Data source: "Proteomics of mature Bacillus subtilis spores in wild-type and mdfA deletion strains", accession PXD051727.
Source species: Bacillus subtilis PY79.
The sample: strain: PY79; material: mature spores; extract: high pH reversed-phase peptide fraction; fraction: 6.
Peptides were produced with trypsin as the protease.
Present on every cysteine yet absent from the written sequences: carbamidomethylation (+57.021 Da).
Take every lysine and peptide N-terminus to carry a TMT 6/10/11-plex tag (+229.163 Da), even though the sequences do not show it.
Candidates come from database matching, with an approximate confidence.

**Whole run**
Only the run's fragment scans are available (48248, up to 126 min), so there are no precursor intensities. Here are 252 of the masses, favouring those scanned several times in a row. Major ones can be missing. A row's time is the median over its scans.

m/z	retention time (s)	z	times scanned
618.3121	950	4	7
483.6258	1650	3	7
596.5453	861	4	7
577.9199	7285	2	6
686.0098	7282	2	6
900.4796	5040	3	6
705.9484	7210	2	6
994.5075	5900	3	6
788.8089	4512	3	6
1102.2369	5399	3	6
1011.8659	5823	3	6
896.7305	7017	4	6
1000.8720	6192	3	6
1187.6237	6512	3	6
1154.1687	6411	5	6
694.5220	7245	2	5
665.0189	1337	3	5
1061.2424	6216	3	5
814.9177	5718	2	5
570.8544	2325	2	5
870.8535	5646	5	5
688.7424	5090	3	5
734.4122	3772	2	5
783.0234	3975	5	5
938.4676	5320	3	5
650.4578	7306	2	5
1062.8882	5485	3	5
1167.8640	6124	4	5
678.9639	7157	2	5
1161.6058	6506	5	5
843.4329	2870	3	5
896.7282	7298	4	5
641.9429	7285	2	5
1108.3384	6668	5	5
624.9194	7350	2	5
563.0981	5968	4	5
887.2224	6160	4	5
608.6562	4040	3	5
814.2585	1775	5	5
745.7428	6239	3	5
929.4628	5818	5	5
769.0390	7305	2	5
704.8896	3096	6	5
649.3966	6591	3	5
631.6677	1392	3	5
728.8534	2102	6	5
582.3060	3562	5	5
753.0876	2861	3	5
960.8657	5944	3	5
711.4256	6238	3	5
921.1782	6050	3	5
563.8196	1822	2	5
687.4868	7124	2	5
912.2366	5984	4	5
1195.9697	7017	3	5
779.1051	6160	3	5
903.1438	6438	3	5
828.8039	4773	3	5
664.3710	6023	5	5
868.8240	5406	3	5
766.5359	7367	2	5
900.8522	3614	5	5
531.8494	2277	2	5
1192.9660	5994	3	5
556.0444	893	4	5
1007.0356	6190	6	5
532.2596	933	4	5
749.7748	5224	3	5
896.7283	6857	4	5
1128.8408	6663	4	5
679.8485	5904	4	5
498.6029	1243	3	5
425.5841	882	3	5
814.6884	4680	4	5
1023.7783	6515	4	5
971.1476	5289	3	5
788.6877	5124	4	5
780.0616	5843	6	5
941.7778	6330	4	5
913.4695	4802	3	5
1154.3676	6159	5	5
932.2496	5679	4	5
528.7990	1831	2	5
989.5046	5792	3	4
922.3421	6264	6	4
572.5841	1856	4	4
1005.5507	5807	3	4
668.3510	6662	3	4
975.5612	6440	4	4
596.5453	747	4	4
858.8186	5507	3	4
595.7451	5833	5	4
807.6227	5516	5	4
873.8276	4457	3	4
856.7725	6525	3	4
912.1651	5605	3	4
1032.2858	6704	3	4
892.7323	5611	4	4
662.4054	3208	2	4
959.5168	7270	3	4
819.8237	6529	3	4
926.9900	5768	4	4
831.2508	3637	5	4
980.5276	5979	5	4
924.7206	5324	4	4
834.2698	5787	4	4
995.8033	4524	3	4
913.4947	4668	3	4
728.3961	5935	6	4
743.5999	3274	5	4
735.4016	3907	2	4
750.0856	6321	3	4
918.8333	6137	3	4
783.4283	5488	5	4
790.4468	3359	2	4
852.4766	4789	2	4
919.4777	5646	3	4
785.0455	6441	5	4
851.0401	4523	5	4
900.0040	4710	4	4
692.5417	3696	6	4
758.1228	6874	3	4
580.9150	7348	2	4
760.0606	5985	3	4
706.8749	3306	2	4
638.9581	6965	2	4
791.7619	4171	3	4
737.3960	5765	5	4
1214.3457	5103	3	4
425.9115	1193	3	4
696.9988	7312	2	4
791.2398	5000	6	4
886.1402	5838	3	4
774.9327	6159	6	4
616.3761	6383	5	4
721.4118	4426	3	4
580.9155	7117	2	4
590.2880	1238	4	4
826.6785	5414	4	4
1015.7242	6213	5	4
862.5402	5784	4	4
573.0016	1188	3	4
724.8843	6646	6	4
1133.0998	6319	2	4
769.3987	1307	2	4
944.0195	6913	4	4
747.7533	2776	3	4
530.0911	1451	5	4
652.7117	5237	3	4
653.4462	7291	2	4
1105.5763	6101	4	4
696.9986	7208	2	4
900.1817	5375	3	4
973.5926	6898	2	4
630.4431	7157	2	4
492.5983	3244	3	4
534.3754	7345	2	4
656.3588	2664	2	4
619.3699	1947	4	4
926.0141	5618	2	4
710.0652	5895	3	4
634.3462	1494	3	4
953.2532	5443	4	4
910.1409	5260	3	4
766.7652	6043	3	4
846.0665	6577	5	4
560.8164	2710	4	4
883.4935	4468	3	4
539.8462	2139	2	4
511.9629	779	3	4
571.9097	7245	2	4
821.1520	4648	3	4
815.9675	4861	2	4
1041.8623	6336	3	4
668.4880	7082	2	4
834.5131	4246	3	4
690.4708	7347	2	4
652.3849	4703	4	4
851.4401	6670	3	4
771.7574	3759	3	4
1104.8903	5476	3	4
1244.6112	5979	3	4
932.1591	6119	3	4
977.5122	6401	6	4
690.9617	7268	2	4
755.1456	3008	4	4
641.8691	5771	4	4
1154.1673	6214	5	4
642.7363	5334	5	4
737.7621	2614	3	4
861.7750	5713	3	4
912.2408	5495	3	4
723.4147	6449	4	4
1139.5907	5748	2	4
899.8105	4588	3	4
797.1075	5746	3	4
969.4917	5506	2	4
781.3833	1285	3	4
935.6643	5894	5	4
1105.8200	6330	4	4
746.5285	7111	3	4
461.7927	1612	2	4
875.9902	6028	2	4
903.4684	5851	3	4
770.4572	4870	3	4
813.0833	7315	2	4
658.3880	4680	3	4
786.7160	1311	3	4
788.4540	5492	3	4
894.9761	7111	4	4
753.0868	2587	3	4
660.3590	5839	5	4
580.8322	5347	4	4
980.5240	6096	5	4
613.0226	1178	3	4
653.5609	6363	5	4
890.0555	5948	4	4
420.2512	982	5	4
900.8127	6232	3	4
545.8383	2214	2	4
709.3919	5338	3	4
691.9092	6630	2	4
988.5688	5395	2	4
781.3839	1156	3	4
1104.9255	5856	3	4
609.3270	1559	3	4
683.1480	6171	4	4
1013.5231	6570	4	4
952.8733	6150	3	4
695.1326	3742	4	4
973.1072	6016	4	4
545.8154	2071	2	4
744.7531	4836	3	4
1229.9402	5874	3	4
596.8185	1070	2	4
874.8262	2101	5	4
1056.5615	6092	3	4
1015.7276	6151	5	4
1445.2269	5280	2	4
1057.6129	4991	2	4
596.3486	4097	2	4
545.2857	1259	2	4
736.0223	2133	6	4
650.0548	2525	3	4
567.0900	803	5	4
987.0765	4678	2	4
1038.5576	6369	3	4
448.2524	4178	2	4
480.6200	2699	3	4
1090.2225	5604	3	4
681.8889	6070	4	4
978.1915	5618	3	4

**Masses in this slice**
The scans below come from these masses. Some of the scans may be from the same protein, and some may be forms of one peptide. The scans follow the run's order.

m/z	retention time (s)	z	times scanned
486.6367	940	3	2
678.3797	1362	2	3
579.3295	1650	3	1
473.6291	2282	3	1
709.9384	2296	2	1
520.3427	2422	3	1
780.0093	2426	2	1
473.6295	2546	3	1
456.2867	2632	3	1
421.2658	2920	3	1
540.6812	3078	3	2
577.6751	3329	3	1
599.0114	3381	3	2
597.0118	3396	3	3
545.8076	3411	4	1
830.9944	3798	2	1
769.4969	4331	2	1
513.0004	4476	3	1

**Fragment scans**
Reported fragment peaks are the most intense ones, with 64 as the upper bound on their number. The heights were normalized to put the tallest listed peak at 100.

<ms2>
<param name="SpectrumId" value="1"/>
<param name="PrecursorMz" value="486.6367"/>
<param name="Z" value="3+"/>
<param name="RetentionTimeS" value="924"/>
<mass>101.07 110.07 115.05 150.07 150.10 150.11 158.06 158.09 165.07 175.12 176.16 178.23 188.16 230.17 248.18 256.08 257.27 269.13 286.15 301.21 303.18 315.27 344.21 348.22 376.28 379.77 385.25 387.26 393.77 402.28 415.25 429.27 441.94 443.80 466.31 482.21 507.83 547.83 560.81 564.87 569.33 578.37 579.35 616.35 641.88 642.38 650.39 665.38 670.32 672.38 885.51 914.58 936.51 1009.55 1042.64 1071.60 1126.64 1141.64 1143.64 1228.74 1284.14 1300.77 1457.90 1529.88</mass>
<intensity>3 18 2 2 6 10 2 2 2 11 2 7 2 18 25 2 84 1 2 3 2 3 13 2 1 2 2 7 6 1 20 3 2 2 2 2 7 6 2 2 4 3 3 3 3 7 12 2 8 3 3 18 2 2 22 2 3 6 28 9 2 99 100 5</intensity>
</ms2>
Fragment annotation:
* 175.12 = y1 +R
* 303.18 = y2 +Q
* 672.38 = y5 +QQI
* 579.35 = y7^2+ +QK
* 301.21 = b1 +A
* 429.27 = b2 +Q
* 393.77 = b3^2+ +K
* 914.58 = b4 +Q
* 1042.64 = b5 +Q
* 578.37 = b6^2+ +I
* 158.09 = y1-NH3
* 286.15 = y2-NH3
* 385.25 = b3-NH3^2+
* 1457.90 = p
* 101.07 = imm. Q
* 230.17 = intact tag
Best match: AQKQQIQR (90%)
Protein: Small ribosomal subunit protein uS3 (rpsC, P21465)

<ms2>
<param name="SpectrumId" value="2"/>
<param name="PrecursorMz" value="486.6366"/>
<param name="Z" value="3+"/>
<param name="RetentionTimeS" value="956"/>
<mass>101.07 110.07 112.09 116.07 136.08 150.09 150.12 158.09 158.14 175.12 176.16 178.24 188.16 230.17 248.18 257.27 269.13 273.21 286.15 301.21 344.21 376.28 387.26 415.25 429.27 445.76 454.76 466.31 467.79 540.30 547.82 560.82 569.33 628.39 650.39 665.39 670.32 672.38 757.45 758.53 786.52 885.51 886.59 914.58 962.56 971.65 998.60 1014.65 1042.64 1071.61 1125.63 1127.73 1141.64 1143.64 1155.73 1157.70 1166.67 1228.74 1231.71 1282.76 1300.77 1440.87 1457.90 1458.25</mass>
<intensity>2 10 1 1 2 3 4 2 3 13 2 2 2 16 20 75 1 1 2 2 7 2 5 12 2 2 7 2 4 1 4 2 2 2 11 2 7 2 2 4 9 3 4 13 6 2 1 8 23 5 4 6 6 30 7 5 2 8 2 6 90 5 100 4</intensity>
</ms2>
The same precursor as scan 1. Recurring here: scan 1's b1, b2, b4, b5, y1 and y5.
Fragment annotation:
* 175.12 = y1 +R
* 672.38 = y5
* 1157.70 = y7 +QK
* 301.21 = b1 +A
* 429.27 = b2 +Q
* 786.52 = b3 +K
* 914.58 = b4 +Q
* 1042.64 = b5 +Q
* 1155.73 = b6 +I
* 158.09 = y1-NH3
* 286.15 = y2-NH3
* 273.21 = a1
* 758.53 = a3
* 886.59 = a4
* 1014.65 = a5
* 1127.73 = a6
* 1457.90 = p
* 101.07 = imm. Q
* 112.09 = imm. R-NH3
* 230.17 = intact tag
Best match: AQKQQIQR (90%)
Protein: Small ribosomal subunit protein uS3 (rpsC, P21465)

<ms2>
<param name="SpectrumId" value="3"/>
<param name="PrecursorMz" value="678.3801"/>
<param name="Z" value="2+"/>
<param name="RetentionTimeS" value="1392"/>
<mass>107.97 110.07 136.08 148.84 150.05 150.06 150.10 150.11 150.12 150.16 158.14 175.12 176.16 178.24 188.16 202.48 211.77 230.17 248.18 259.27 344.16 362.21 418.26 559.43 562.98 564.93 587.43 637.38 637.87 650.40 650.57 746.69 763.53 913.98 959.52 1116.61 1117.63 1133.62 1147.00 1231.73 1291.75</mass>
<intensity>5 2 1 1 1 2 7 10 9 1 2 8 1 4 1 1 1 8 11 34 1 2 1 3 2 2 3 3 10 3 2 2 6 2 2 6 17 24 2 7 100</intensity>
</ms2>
Fragment annotation: no ion series assigned
Best match: unknown

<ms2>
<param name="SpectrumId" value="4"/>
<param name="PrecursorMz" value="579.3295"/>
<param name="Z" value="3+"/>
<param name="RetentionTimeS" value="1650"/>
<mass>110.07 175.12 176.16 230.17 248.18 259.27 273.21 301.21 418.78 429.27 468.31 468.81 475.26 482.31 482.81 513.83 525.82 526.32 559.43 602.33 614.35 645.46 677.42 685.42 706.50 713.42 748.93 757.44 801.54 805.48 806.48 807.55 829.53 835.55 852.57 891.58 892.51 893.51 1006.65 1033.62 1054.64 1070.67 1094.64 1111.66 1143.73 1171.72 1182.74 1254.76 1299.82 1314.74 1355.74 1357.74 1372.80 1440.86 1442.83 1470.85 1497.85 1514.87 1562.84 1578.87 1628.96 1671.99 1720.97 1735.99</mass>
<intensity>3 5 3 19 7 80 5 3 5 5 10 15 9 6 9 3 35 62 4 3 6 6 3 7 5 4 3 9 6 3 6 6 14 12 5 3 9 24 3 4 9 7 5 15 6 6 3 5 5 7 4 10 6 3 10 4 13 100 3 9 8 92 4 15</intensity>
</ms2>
Fragment annotation:
* 175.12 = y1 +R
* 301.21 = b1 +A
* 429.27 = b3 +GA
* 614.35 = b5 +QG
* 713.42 = b6 +V
* 1070.67 = b7 +K
* 1171.72 = b8 +T
* 602.33 = y6-CH4SO
* 1254.76 = b9-CH4SO
* 1440.86 = b11-CH4SO
* 273.21 = a1
* 685.42 = a6
* 1143.73 = a8
* 1735.99 = p
* 230.17 = intact tag
Best match: AGAQGVKTM(ox)VSGR (90%)
Protein: Small ribosomal subunit protein uS3 (rpsC, P21465)

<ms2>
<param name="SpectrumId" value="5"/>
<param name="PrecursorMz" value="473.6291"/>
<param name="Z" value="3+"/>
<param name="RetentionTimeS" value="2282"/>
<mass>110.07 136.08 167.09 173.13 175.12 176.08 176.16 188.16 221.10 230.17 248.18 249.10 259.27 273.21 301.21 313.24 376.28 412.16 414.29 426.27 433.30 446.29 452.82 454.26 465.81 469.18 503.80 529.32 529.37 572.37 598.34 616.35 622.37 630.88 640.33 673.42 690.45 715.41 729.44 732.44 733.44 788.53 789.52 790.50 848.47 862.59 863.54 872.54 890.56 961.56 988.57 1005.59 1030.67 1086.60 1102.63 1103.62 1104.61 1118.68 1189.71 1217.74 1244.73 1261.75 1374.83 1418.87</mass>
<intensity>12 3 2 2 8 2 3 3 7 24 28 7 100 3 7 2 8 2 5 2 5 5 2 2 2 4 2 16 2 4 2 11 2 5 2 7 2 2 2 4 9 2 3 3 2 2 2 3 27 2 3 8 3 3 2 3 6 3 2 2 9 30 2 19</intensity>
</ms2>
Fragment annotation:
* 175.12 = y1 +R
* 690.45 = y4 +TGK
* 890.56 = y6 +SL
* 1005.59 = y7 +N(deam)
* 1118.68 = y8 +L
* 301.21 = b1 +A
* 414.29 = b2 +L
* 529.32 = b3 +N(deam)
* 616.35 = b4 +S
* 729.44 = b5 +L
* 572.37 = y3-NH3
* 673.42 = y4-NH3
* 988.57 = y7-NH3
* 598.34 = b4-H2O
* 273.21 = a1
* 1418.87 = p
* 230.17 = intact tag
Best match: ALN(deam)SLTGKR (99%)
Protein: Small ribosomal subunit protein uS3 (rpsC, P21465)

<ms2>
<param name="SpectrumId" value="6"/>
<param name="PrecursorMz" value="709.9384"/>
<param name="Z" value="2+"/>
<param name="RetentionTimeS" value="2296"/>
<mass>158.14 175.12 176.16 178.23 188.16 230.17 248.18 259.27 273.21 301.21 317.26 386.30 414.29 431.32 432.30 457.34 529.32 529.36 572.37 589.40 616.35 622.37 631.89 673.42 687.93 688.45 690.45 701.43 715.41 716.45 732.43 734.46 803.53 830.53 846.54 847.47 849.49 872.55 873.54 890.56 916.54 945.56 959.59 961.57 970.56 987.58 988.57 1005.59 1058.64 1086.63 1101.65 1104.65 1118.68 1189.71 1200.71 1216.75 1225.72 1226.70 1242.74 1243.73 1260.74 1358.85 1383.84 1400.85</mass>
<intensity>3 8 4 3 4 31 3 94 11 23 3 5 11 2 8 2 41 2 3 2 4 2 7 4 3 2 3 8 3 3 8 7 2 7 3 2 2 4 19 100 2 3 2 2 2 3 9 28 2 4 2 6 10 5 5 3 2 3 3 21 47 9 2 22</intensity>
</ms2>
The same neutral mass as scan 5, at another charge and at about the same time. Shared peaks include that scan's b2, b3, b4, y1, y4, y6, y7 and y8.
Fragment annotation:
* 175.12 = y1 +R
* 589.40 = y3 +GK
* 690.45 = y4 +T
* 803.53 = y5 +L
* 890.56 = y6 +S
* 1005.59 = y7 +N(deam)
* 1118.68 = y8 +L
* 301.21 = b1 +A
* 414.29 = b2 +L
* 529.32 = b3 +N(deam)
* 616.35 = b4 +S
* 572.37 = y3-NH3
* 673.42 = y4-NH3
* 872.55 = y6-H2O
* 873.54 = y6-NH3
* 987.58 = y7-H2O
* 988.57 = y7-NH3
* 1101.65 = y8-NH3
* 273.21 = a1
* 386.30 = a2
* 701.43 = p-NH3^2+
* 230.17 = intact tag
Best match: ALN(deam)SLTGKR (99%)
Protein: Small ribosomal subunit protein uS3 (rpsC, P21465)

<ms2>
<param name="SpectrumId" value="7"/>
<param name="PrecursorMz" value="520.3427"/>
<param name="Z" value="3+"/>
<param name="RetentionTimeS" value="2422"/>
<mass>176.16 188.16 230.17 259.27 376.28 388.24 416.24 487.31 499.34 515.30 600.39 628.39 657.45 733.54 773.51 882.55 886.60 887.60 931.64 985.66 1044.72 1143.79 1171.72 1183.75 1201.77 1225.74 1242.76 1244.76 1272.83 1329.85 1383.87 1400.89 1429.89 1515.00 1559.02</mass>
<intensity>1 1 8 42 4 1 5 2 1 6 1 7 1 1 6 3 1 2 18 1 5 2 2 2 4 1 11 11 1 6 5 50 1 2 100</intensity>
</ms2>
Fragment annotation:
* 376.28 = y1 +K
* 733.54 = y2 +K
* 931.64 = y4 +PT
* 1044.72 = y5 +L
* 1143.79 = y6 +V
* 1272.83 = y7 +E
* 416.24 = b2 +GE
* 515.30 = b3 +V
* 628.39 = b4 +L
* 1183.75 = b7 +PTK
* 388.24 = a2
* 487.31 = a3
* 600.39 = a4
* 1559.02 = p
* 230.17 = intact tag
Best match: GEVLPTKK (99%)
Protein: Small ribosomal subunit protein uS3 (rpsC, P21465)

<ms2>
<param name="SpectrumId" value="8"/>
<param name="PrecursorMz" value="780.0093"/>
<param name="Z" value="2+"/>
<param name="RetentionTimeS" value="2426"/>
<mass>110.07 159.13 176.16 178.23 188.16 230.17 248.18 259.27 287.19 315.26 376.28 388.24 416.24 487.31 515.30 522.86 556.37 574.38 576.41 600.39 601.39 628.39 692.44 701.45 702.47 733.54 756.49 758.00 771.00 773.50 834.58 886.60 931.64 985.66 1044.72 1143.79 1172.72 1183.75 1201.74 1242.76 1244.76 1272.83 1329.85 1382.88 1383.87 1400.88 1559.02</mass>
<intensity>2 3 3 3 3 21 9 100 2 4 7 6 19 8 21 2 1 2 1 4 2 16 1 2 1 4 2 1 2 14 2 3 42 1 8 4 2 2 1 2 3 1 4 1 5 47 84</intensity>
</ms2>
The same neutral mass as scan 7, at another charge and at about the same time. The peaks in common include scan 7's b4, b7, y1, y2, y4, y5, y6 and y7.
Fragment annotation:
* 376.28 = y1 +K
* 733.54 = y2 +K
* 834.58 = y3 +T
* 931.64 = y4 +P
* 1044.72 = y5 +L
* 522.86 = y5^2+
* 1143.79 = y6 +V
* 1272.83 = y7 +E
* 287.19 = b1 +G
* 416.24 = b2 +E
* 515.30 = b3 +V
* 628.39 = b4 +L
* 1183.75 = b7 +PTK
* 388.24 = a2
* 487.31 = a3
* 600.39 = a4
* 771.00 = p-H2O^2+
* 1559.02 = p
* 556.37 = internal PTK
* 230.17 = intact tag
Best match: GEVLPTKK (99%)
Protein: Small ribosomal subunit protein uS3 (rpsC, P21465)

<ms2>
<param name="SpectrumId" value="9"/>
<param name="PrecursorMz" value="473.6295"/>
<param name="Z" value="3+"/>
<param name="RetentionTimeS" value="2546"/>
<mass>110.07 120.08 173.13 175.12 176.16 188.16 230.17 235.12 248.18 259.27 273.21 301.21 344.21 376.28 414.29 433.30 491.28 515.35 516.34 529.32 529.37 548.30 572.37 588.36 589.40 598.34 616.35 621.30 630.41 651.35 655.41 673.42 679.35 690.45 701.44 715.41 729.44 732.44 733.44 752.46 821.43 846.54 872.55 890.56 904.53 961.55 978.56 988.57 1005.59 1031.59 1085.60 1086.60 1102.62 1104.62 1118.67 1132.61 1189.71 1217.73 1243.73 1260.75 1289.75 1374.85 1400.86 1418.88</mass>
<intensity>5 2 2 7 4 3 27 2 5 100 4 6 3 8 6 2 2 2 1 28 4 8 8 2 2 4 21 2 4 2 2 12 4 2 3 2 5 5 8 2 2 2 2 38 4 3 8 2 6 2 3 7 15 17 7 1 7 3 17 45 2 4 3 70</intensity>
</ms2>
Same precursor as scan 5, but 4 min later. Shared peaks include scan 5's b3, b4, b5, y1, y4, y6, y7 and y8.
Fragment annotation:
* 175.12 = y1 +R
* 589.40 = y3 +GK
* 690.45 = y4 +T
* 890.56 = y6 +SL
* 1005.59 = y7 +N(deam)
* 1118.67 = y8 +L
* 301.21 = b1 +A
* 414.29 = b2 +L
* 529.32 = b3 +N(deam)
* 616.35 = b4 +S
* 729.44 = b5 +L
* 515.35 = y2-NH3
* 572.37 = y3-NH3
* 673.42 = y4-NH3
* 872.55 = y6-H2O
* 988.57 = y7-NH3
* 598.34 = b4-H2O
* 273.21 = a1
* 588.36 = a4
* 701.44 = a5
* 1418.88 = p
* 516.34 = internal TGK
* 230.17 = intact tag
Best match: ALN(deam)SLTGKR (99%)
Protein: Small ribosomal subunit protein uS3 (rpsC, P21465)

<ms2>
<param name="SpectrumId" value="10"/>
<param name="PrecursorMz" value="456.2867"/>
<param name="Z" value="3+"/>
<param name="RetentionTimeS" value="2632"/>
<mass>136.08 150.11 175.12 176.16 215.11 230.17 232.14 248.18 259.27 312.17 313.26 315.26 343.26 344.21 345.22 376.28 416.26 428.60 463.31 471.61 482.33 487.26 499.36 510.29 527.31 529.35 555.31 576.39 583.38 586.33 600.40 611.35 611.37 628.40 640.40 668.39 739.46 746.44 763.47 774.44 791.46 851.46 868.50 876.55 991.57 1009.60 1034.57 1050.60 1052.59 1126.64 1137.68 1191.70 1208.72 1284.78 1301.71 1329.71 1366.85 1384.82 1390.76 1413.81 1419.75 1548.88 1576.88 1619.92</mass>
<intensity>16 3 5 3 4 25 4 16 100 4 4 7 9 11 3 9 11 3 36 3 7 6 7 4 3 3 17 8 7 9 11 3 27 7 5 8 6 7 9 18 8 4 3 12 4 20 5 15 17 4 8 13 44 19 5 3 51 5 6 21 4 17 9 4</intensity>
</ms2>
Fragment annotation:
* 376.28 = y1 +K
* 463.31 = y2 +S
* 576.39 = y3 +I
* 739.46 = y4 +Y
* 868.50 = y5 +E
* 343.26 = b1 +I
* 499.36 = b2 +R
* 628.40 = b3 +E
* 791.46 = b4 +Y
* 991.57 = b6 +IS
* 482.33 = b2-NH3
* 611.37 = b3-NH3
* 774.44 = b4-NH3
* 315.26 = a1
* 600.40 = a3
* 763.47 = a4
* 1366.85 = p
* 136.08 = imm. Y
* 230.17 = intact tag
Best match: IREYISK (99%)
Protein: Small ribosomal subunit protein uS3 (rpsC, P21465)

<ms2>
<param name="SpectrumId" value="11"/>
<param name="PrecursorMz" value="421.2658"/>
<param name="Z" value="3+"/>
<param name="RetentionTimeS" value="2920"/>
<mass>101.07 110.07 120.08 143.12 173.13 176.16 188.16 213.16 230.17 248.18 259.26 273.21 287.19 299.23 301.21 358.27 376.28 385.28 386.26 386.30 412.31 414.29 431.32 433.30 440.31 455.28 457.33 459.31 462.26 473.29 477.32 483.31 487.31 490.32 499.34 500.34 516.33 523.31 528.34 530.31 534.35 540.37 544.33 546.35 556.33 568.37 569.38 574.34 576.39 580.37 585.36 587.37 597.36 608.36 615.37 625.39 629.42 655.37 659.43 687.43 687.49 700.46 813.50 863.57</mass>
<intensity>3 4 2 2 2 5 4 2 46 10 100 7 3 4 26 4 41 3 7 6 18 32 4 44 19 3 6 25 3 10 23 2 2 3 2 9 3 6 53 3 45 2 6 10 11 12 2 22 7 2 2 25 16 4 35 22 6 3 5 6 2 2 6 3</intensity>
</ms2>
Fragment annotation:
* 376.28 = y1 +K
* 433.30 = y2 +G
* 534.35 = y3 +T
* 301.21 = b1 +A
* 414.29 = b2 +L
* 528.34 = b3 +N
* 615.37 = b4 +S
* 358.27 = y1-H2O
* 516.33 = y3-H2O
* 629.42 = y4-H2O
* 597.36 = b4-H2O
* 273.21 = a1
* 386.30 = a2
* 500.34 = a3
* 587.37 = a4
* 230.17 = intact tag
Best match: ALNSLTGK (99%)
Protein: Small ribosomal subunit protein uS3 (rpsC, P21465)

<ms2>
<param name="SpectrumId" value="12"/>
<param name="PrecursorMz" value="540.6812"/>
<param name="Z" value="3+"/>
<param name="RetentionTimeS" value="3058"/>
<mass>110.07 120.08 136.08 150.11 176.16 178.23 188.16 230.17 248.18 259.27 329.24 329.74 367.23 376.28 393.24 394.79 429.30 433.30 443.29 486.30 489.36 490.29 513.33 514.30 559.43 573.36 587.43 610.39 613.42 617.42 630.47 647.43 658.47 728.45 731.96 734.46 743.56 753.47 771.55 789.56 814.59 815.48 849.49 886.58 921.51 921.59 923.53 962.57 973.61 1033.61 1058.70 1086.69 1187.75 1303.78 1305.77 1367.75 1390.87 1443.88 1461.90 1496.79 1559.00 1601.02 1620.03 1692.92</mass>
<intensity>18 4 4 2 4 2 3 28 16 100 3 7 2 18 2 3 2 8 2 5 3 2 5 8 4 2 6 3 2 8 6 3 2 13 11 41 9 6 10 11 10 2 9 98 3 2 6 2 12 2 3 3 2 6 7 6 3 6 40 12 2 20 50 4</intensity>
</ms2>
Relative to scan 11, the neutral mass is about 358.25 Da heavier. The peaks in common include that scan's y1 and y2. Moved by the same mass: that scan's b3 to 886.58 (b4 here), b4 to 973.61 (b5 here).
Fragment annotation:
* 376.28 = y1 +K
* 433.30 = y2 +G
* 647.43 = y4 +LT
* 734.46 = y5 +S
* 849.49 = y6 +N(deam)
* 962.57 = y7 +L
* 1033.61 = y8 +A
* 587.43 = b1 +K
* 658.47 = b2 +A
* 329.74 = b2^2+
* 771.55 = b3 +L
* 886.58 = b4 +N(deam)
* 973.61 = b5 +S
* 1086.69 = b6 +L
* 1187.75 = b7 +T
* 559.43 = a1
* 630.47 = a2
* 743.56 = a3
* 1058.70 = a6
* 1620.03 = p
* 230.17 = intact tag
Best match: KALN(deam)SLTGK (99%)
Protein: Small ribosomal subunit protein uS3 (rpsC, P21465)

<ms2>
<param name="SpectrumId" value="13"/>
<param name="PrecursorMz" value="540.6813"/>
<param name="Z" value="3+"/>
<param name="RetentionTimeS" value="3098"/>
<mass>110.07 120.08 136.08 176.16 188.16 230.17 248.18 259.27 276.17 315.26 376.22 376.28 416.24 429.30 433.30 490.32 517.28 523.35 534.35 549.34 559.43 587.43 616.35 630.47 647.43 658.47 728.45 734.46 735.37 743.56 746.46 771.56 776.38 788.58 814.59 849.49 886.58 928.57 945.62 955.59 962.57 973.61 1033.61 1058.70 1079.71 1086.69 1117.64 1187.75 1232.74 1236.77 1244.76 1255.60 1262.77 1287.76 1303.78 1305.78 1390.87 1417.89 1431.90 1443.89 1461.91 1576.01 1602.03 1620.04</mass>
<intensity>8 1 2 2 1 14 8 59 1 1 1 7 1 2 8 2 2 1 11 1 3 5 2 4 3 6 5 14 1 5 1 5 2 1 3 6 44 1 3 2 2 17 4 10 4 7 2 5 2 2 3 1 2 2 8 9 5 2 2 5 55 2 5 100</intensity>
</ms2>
Same precursor as scan 12. Recurring here: that scan's b7, y1, y2, y4, y5, y6, y7 and y8.
Fragment annotation:
* 376.28 = y1 +K
* 433.30 = y2 +G
* 534.35 = y3 +T
* 647.43 = y4 +L
* 734.46 = y5 +S
* 849.49 = y6 +N(deam)
* 962.57 = y7 +L
* 1033.61 = y8 +A
* 587.43 = b1 +K
* 658.47 = b2 +A
* 771.56 = b3 +L
* 886.58 = b4 +N(deam)
* 973.61 = b5 +S
* 1086.69 = b6 +L
* 1187.75 = b7 +T
* 1244.76 = b8 +G
* 559.43 = a1
* 630.47 = a2
* 743.56 = a3
* 945.62 = a5
* 1058.70 = a6
* 1620.04 = p
* 230.17 = intact tag
Best match: KALN(deam)SLTGK (99%)
Protein: Small ribosomal subunit protein uS3 (rpsC, P21465)

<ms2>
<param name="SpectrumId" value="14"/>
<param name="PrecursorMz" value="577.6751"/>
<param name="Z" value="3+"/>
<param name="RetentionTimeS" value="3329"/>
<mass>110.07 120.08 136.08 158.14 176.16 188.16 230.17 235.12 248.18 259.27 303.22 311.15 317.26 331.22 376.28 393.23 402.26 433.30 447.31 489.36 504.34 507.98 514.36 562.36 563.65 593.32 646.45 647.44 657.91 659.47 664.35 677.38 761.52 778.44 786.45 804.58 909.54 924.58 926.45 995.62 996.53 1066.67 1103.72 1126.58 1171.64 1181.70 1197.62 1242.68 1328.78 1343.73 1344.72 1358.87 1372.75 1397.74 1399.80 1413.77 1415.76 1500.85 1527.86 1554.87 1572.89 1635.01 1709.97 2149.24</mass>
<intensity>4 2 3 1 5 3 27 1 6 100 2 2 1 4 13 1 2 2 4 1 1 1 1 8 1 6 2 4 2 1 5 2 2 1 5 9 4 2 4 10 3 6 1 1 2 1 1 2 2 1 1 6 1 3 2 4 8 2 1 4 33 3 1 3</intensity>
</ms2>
Fragment annotation:
* 376.28 = y1 +K
* 447.31 = y2 +A
* 804.58 = y3 +K
* 1066.67 = y5 +FD
* 1181.70 = y6 +D
* 1399.80 = y8 +AF
* 331.22 = b1 +T
* 402.26 = b2 +A
* 664.35 = b4 +FD
* 926.45 = b6 +FD
* 303.22 = a1
* 120.08 = imm. F
* 230.17 = intact tag
Best match: TAFDFDKAK as its M+1 isotope (99%)
Protein: 3D-(3,5/4)-trihydroxycyclohexane-1,2-dione hydrolase (iolD, P42415)

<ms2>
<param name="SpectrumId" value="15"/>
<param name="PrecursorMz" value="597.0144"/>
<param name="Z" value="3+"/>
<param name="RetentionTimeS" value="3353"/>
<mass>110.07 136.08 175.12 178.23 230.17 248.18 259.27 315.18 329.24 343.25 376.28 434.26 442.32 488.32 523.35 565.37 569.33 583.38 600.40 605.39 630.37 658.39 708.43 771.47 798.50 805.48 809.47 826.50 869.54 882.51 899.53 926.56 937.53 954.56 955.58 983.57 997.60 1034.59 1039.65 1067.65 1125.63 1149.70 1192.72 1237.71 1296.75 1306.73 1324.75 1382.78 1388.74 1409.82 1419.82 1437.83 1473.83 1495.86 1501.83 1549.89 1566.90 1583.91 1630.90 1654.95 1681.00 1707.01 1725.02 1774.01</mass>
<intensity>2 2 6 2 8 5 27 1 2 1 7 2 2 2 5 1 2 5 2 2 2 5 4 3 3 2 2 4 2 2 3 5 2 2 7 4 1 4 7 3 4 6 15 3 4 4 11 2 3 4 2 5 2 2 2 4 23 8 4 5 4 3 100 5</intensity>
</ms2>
Fragment annotation:
* 175.12 = y1 +R
* 488.32 = y4 +SLL
* 343.25 = b1 +I
* 600.40 = b3 +TR
* 826.50 = b5 +PE
* 954.56 = b6 +Q
* 1067.65 = b7 +L
* 1388.74 = b10 +M(ox)SS
* 1501.83 = b11 +L
* 658.39 = y6-CH4SO
* 771.47 = y7-CH4SO
* 899.53 = y8-CH4SO
* 1125.63 = y10-CH4SO
* 1382.78 = y12-CH4SO
* 583.38 = b3-NH3
* 809.47 = b5-NH3
* 937.53 = b6-NH3
* 1237.71 = b9-CH4SO
* 1324.75 = b10-CH4SO
* 1437.83 = b11-CH4SO
* 798.50 = a5
* 926.56 = a6
* 1039.65 = a7
* 1473.83 = a11
* 230.17 = intact tag
Best match: ITRPEQLM(ox)SSLLR (90%)
Protein: 3D-(3,5/4)-trihydroxycyclohexane-1,2-dione hydrolase (iolD, P42415)

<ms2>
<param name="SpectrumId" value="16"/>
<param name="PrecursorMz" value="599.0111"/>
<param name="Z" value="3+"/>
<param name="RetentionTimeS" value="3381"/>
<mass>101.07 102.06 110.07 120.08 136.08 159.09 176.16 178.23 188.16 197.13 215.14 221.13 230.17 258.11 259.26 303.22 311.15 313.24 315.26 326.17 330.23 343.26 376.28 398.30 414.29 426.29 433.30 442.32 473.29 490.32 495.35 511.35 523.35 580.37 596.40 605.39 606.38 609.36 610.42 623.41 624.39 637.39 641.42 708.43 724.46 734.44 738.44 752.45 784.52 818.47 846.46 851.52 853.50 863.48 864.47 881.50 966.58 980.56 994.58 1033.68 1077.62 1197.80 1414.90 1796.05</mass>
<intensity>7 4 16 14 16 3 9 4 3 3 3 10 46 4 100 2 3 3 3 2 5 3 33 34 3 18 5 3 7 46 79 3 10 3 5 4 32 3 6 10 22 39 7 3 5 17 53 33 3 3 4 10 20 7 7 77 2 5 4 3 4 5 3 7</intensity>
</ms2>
Fragment annotation: no ion series assigned
Best match: none found

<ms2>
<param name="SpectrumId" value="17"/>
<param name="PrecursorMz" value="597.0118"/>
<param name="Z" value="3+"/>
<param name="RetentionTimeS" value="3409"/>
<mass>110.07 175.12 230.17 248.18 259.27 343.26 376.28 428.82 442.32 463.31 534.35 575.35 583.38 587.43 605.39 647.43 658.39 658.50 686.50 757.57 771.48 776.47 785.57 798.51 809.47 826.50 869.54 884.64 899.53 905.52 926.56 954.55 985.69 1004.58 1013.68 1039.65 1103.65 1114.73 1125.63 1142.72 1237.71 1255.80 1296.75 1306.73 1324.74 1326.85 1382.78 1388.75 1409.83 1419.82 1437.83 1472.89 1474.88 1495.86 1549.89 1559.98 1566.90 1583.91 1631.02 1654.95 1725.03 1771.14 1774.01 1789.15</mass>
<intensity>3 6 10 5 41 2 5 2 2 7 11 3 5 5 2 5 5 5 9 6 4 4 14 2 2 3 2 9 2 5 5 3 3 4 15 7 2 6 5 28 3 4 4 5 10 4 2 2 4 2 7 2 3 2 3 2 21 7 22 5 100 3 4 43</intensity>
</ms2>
The same precursor as scan 15. The peaks in common include that scan's b1, b5, b6, b10 and y1.
Fragment annotation:
* 175.12 = y1 +R
* 575.35 = y5
* 343.26 = b1 +I
* 826.50 = b5
* 954.55 = b6 +Q
* 1388.75 = b10
* 658.39 = y6-CH4SO
* 771.48 = y7-CH4SO
* 899.53 = y8-CH4SO
* 1125.63 = y10-CH4SO
* 1382.78 = y12-CH4SO
* 583.38 = b3-NH3
* 809.47 = b5-NH3
* 1237.71 = b9-CH4SO
* 1324.74 = b10-CH4SO
* 1437.83 = b11-CH4SO
* 798.51 = a5
* 926.56 = a6
* 230.17 = intact tag
Best match: ITRPEQLM(ox)SSLLR (90%)
Protein: 3D-(3,5/4)-trihydroxycyclohexane-1,2-dione hydrolase (iolD, P42415)

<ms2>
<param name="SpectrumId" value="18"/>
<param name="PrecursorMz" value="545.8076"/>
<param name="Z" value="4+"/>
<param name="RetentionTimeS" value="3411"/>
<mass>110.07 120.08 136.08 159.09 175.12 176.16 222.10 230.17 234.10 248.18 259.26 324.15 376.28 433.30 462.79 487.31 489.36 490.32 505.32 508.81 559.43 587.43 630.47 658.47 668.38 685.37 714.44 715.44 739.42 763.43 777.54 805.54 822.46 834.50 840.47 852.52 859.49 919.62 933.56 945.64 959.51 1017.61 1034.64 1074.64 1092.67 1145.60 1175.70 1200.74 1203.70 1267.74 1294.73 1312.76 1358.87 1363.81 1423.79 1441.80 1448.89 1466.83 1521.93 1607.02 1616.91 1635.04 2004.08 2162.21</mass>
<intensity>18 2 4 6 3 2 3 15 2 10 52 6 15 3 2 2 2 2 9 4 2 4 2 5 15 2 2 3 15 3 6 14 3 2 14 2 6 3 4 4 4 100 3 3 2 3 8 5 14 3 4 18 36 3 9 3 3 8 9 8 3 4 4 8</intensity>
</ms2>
Fragment annotation:
* 376.28 = y1 +K
* 505.32 = y2 +E
* 668.38 = y3 +Y
* 739.42 = y4 +A
* 840.47 = y5 +T
* 587.43 = b1 +K
* 658.47 = b2 +A
* 805.54 = b3 +F
* 1017.61 = b5 +PD
* 1203.70 = b6 +W
* 1441.80 = b8 +HT
* 487.31 = y2-H2O
* 822.46 = y5-H2O
* 959.51 = y6-H2O
* 1145.60 = y7-H2O
* 1423.79 = b8-H2O
* 559.43 = a1
* 630.47 = a2
* 777.54 = a3
* 1175.70 = a6
* 324.15 = internal WH
* 110.07 = imm. H
* 120.08 = imm. F
* 136.08 = imm. Y
* 159.09 = imm. W
* 230.17 = intact tag
Best match: KAFPDWHTAYEK (99%)
Protein: Putative acyl-CoA thioesterase YneP (yneP, Q45061)

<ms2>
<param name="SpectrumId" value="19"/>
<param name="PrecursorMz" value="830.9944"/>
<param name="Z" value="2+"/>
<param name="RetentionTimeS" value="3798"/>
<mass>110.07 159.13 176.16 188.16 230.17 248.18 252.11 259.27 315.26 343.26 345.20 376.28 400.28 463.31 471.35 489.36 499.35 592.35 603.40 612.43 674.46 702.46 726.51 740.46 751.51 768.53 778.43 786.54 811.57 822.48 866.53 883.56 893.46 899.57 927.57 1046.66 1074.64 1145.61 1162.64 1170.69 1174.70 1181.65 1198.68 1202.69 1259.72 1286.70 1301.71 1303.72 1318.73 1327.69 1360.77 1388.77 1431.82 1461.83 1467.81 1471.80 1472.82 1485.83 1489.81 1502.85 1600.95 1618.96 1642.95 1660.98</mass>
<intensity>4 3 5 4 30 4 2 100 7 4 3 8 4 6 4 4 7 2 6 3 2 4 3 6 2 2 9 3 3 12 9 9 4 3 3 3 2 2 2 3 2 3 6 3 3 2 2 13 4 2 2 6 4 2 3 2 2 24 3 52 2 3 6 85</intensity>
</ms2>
Fragment annotation:
* 376.28 = y1 +K
* 463.31 = y2 +S
* 592.35 = y3 +E
* 778.43 = y4 +W
* 893.46 = y5 +D
* 1162.64 = y7 +IR
* 1318.73 = y9 +GV
* 343.26 = b1 +I
* 400.28 = b2 +G
* 499.35 = b3 +V
* 612.43 = b4 +I
* 768.53 = b5 +R
* 883.56 = b6 +D
* 1198.68 = b8 +WE
* 1145.61 = y7-NH3
* 1301.71 = y9-NH3
* 751.51 = b5-NH3
* 866.53 = b6-NH3
* 1181.65 = b8-NH3
* 315.26 = a1
* 471.35 = a3
* 1170.69 = a8
* 822.48 = p-NH3^2+
* 1660.98 = p
* 230.17 = intact tag
Best match: IGVIRDWESK (99%)
Protein: Small ribosomal subunit protein uS3 (rpsC, P21465)
Probable second peptide in the scan: DKPQFQGETFIHNLK (3+), giving y2 489.36, y3 603.40, b2 702.46, y4 740.46, b4 927.57, b5 1074.64, b6 1202.69, b7 1259.72, b8 1388.77, b9 1489.81

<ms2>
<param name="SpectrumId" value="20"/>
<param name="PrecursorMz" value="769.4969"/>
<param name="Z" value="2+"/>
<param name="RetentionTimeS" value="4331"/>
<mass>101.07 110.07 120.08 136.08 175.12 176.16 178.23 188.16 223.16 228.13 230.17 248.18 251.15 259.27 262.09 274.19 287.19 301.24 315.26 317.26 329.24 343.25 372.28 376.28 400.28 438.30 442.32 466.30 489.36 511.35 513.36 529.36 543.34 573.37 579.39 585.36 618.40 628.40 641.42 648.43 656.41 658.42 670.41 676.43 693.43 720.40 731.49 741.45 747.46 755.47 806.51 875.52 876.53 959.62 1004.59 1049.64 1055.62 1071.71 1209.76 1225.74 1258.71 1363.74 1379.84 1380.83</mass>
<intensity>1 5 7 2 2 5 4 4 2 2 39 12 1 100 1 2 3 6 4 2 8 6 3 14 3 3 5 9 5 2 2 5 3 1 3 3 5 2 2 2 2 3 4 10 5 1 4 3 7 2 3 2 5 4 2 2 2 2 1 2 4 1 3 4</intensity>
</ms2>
Fragment annotation:
* 376.28 = y1 +K
* 489.36 = y2 +I
* 618.40 = y3 +E
* 731.49 = y4 +L
* 1071.71 = y7 +INI
* 329.24 = b1 +V
* 466.30 = b2 +H
* 579.39 = b3 +I
* 693.43 = b4 +N
* 806.51 = b5 +I
* 301.24 = a1
* 438.30 = a2
* 110.07 = imm. H
* 230.17 = intact tag
Best match: VHINILEIK as its M+1 isotope (99%)
Protein: Small ribosomal subunit protein uS3 (rpsC, P21465)

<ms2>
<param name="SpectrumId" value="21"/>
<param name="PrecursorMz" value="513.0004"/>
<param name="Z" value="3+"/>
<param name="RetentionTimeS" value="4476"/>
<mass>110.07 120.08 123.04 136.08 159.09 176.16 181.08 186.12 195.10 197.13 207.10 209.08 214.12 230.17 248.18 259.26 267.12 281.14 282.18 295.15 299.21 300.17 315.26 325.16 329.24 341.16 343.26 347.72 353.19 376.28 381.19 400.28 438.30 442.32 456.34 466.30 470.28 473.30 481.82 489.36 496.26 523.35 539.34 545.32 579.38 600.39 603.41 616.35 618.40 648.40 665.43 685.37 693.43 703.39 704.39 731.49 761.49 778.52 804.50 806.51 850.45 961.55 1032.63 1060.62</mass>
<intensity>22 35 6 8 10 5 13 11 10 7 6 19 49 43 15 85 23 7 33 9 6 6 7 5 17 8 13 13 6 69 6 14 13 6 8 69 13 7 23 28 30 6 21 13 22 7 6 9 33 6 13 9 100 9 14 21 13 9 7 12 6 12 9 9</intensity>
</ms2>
Fragment annotation:
* 376.28 = y1 +K
* 489.36 = y2 +I
* 618.40 = y3 +E
* 731.49 = y4 +L
* 329.24 = b1 +V
* 466.30 = b2 +H
* 579.38 = b3 +I
* 693.43 = b4 +N
* 806.51 = b5 +I
* 600.39 = y3-H2O
* 438.30 = a2
* 665.43 = a4
* 778.52 = a5
* 110.07 = imm. H
* 230.17 = intact tag
Best match: VHINILEIK (99%)
Protein: Small ribosomal subunit protein uS3 (rpsC, P21465)
Probable second peptide in the scan: LSDASFFYK (3+), giving y2 539.34, b3 545.32, b4 616.35, b5 703.39, b6 850.45

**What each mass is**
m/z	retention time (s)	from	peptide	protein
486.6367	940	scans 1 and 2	AQKQQIQR	rpsC
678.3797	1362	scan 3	no label	-
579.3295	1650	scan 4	AGAQGVKTM(ox)VSGR	rpsC
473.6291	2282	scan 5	ALN(deam)SLTGKR	rpsC
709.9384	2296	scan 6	ALN(deam)SLTGKR	rpsC
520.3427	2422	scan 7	GEVLPTKK	rpsC
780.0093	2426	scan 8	GEVLPTKK	rpsC
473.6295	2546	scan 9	ALN(deam)SLTGKR	rpsC
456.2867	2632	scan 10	IREYISK	rpsC
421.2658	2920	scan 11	ALNSLTGK	rpsC
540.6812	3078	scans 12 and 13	KALN(deam)SLTGK	rpsC
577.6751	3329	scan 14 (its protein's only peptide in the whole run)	TAFDFDKAK as its M+1 isotope	iolD (rests on one peptide)
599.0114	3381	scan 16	no label	-
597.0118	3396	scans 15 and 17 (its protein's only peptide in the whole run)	ITRPEQLM(ox)SSLLR	iolD (rests on one peptide)
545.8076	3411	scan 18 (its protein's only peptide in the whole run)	KAFPDWHTAYEK	yneP (rests on one peptide)
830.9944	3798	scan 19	IGVIRDWESK	rpsC
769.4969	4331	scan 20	VHINILEIK as its M+1 isotope	rpsC
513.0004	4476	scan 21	VHINILEIK	rpsC

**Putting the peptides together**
- Scans 1, 2, 4, 5, 6, 7, 8, 9, 10, 11, 12, 13, 19, 20 and 21: 9 peptides of Small ribosomal subunit protein uS3 (rpsC, P21465). These scans cover residues 12-21, 38-44, 88-106, 132-139, 143-155 and 204-211 of its 218 residues.
- Scans 14, 15 and 17: 2 peptides of 3D-(3,5/4)-trihydroxycyclohexane-1,2-dione hydrolase (iolD, P42415). These scans cover residues 157-169 and 316-324 of its 637 residues.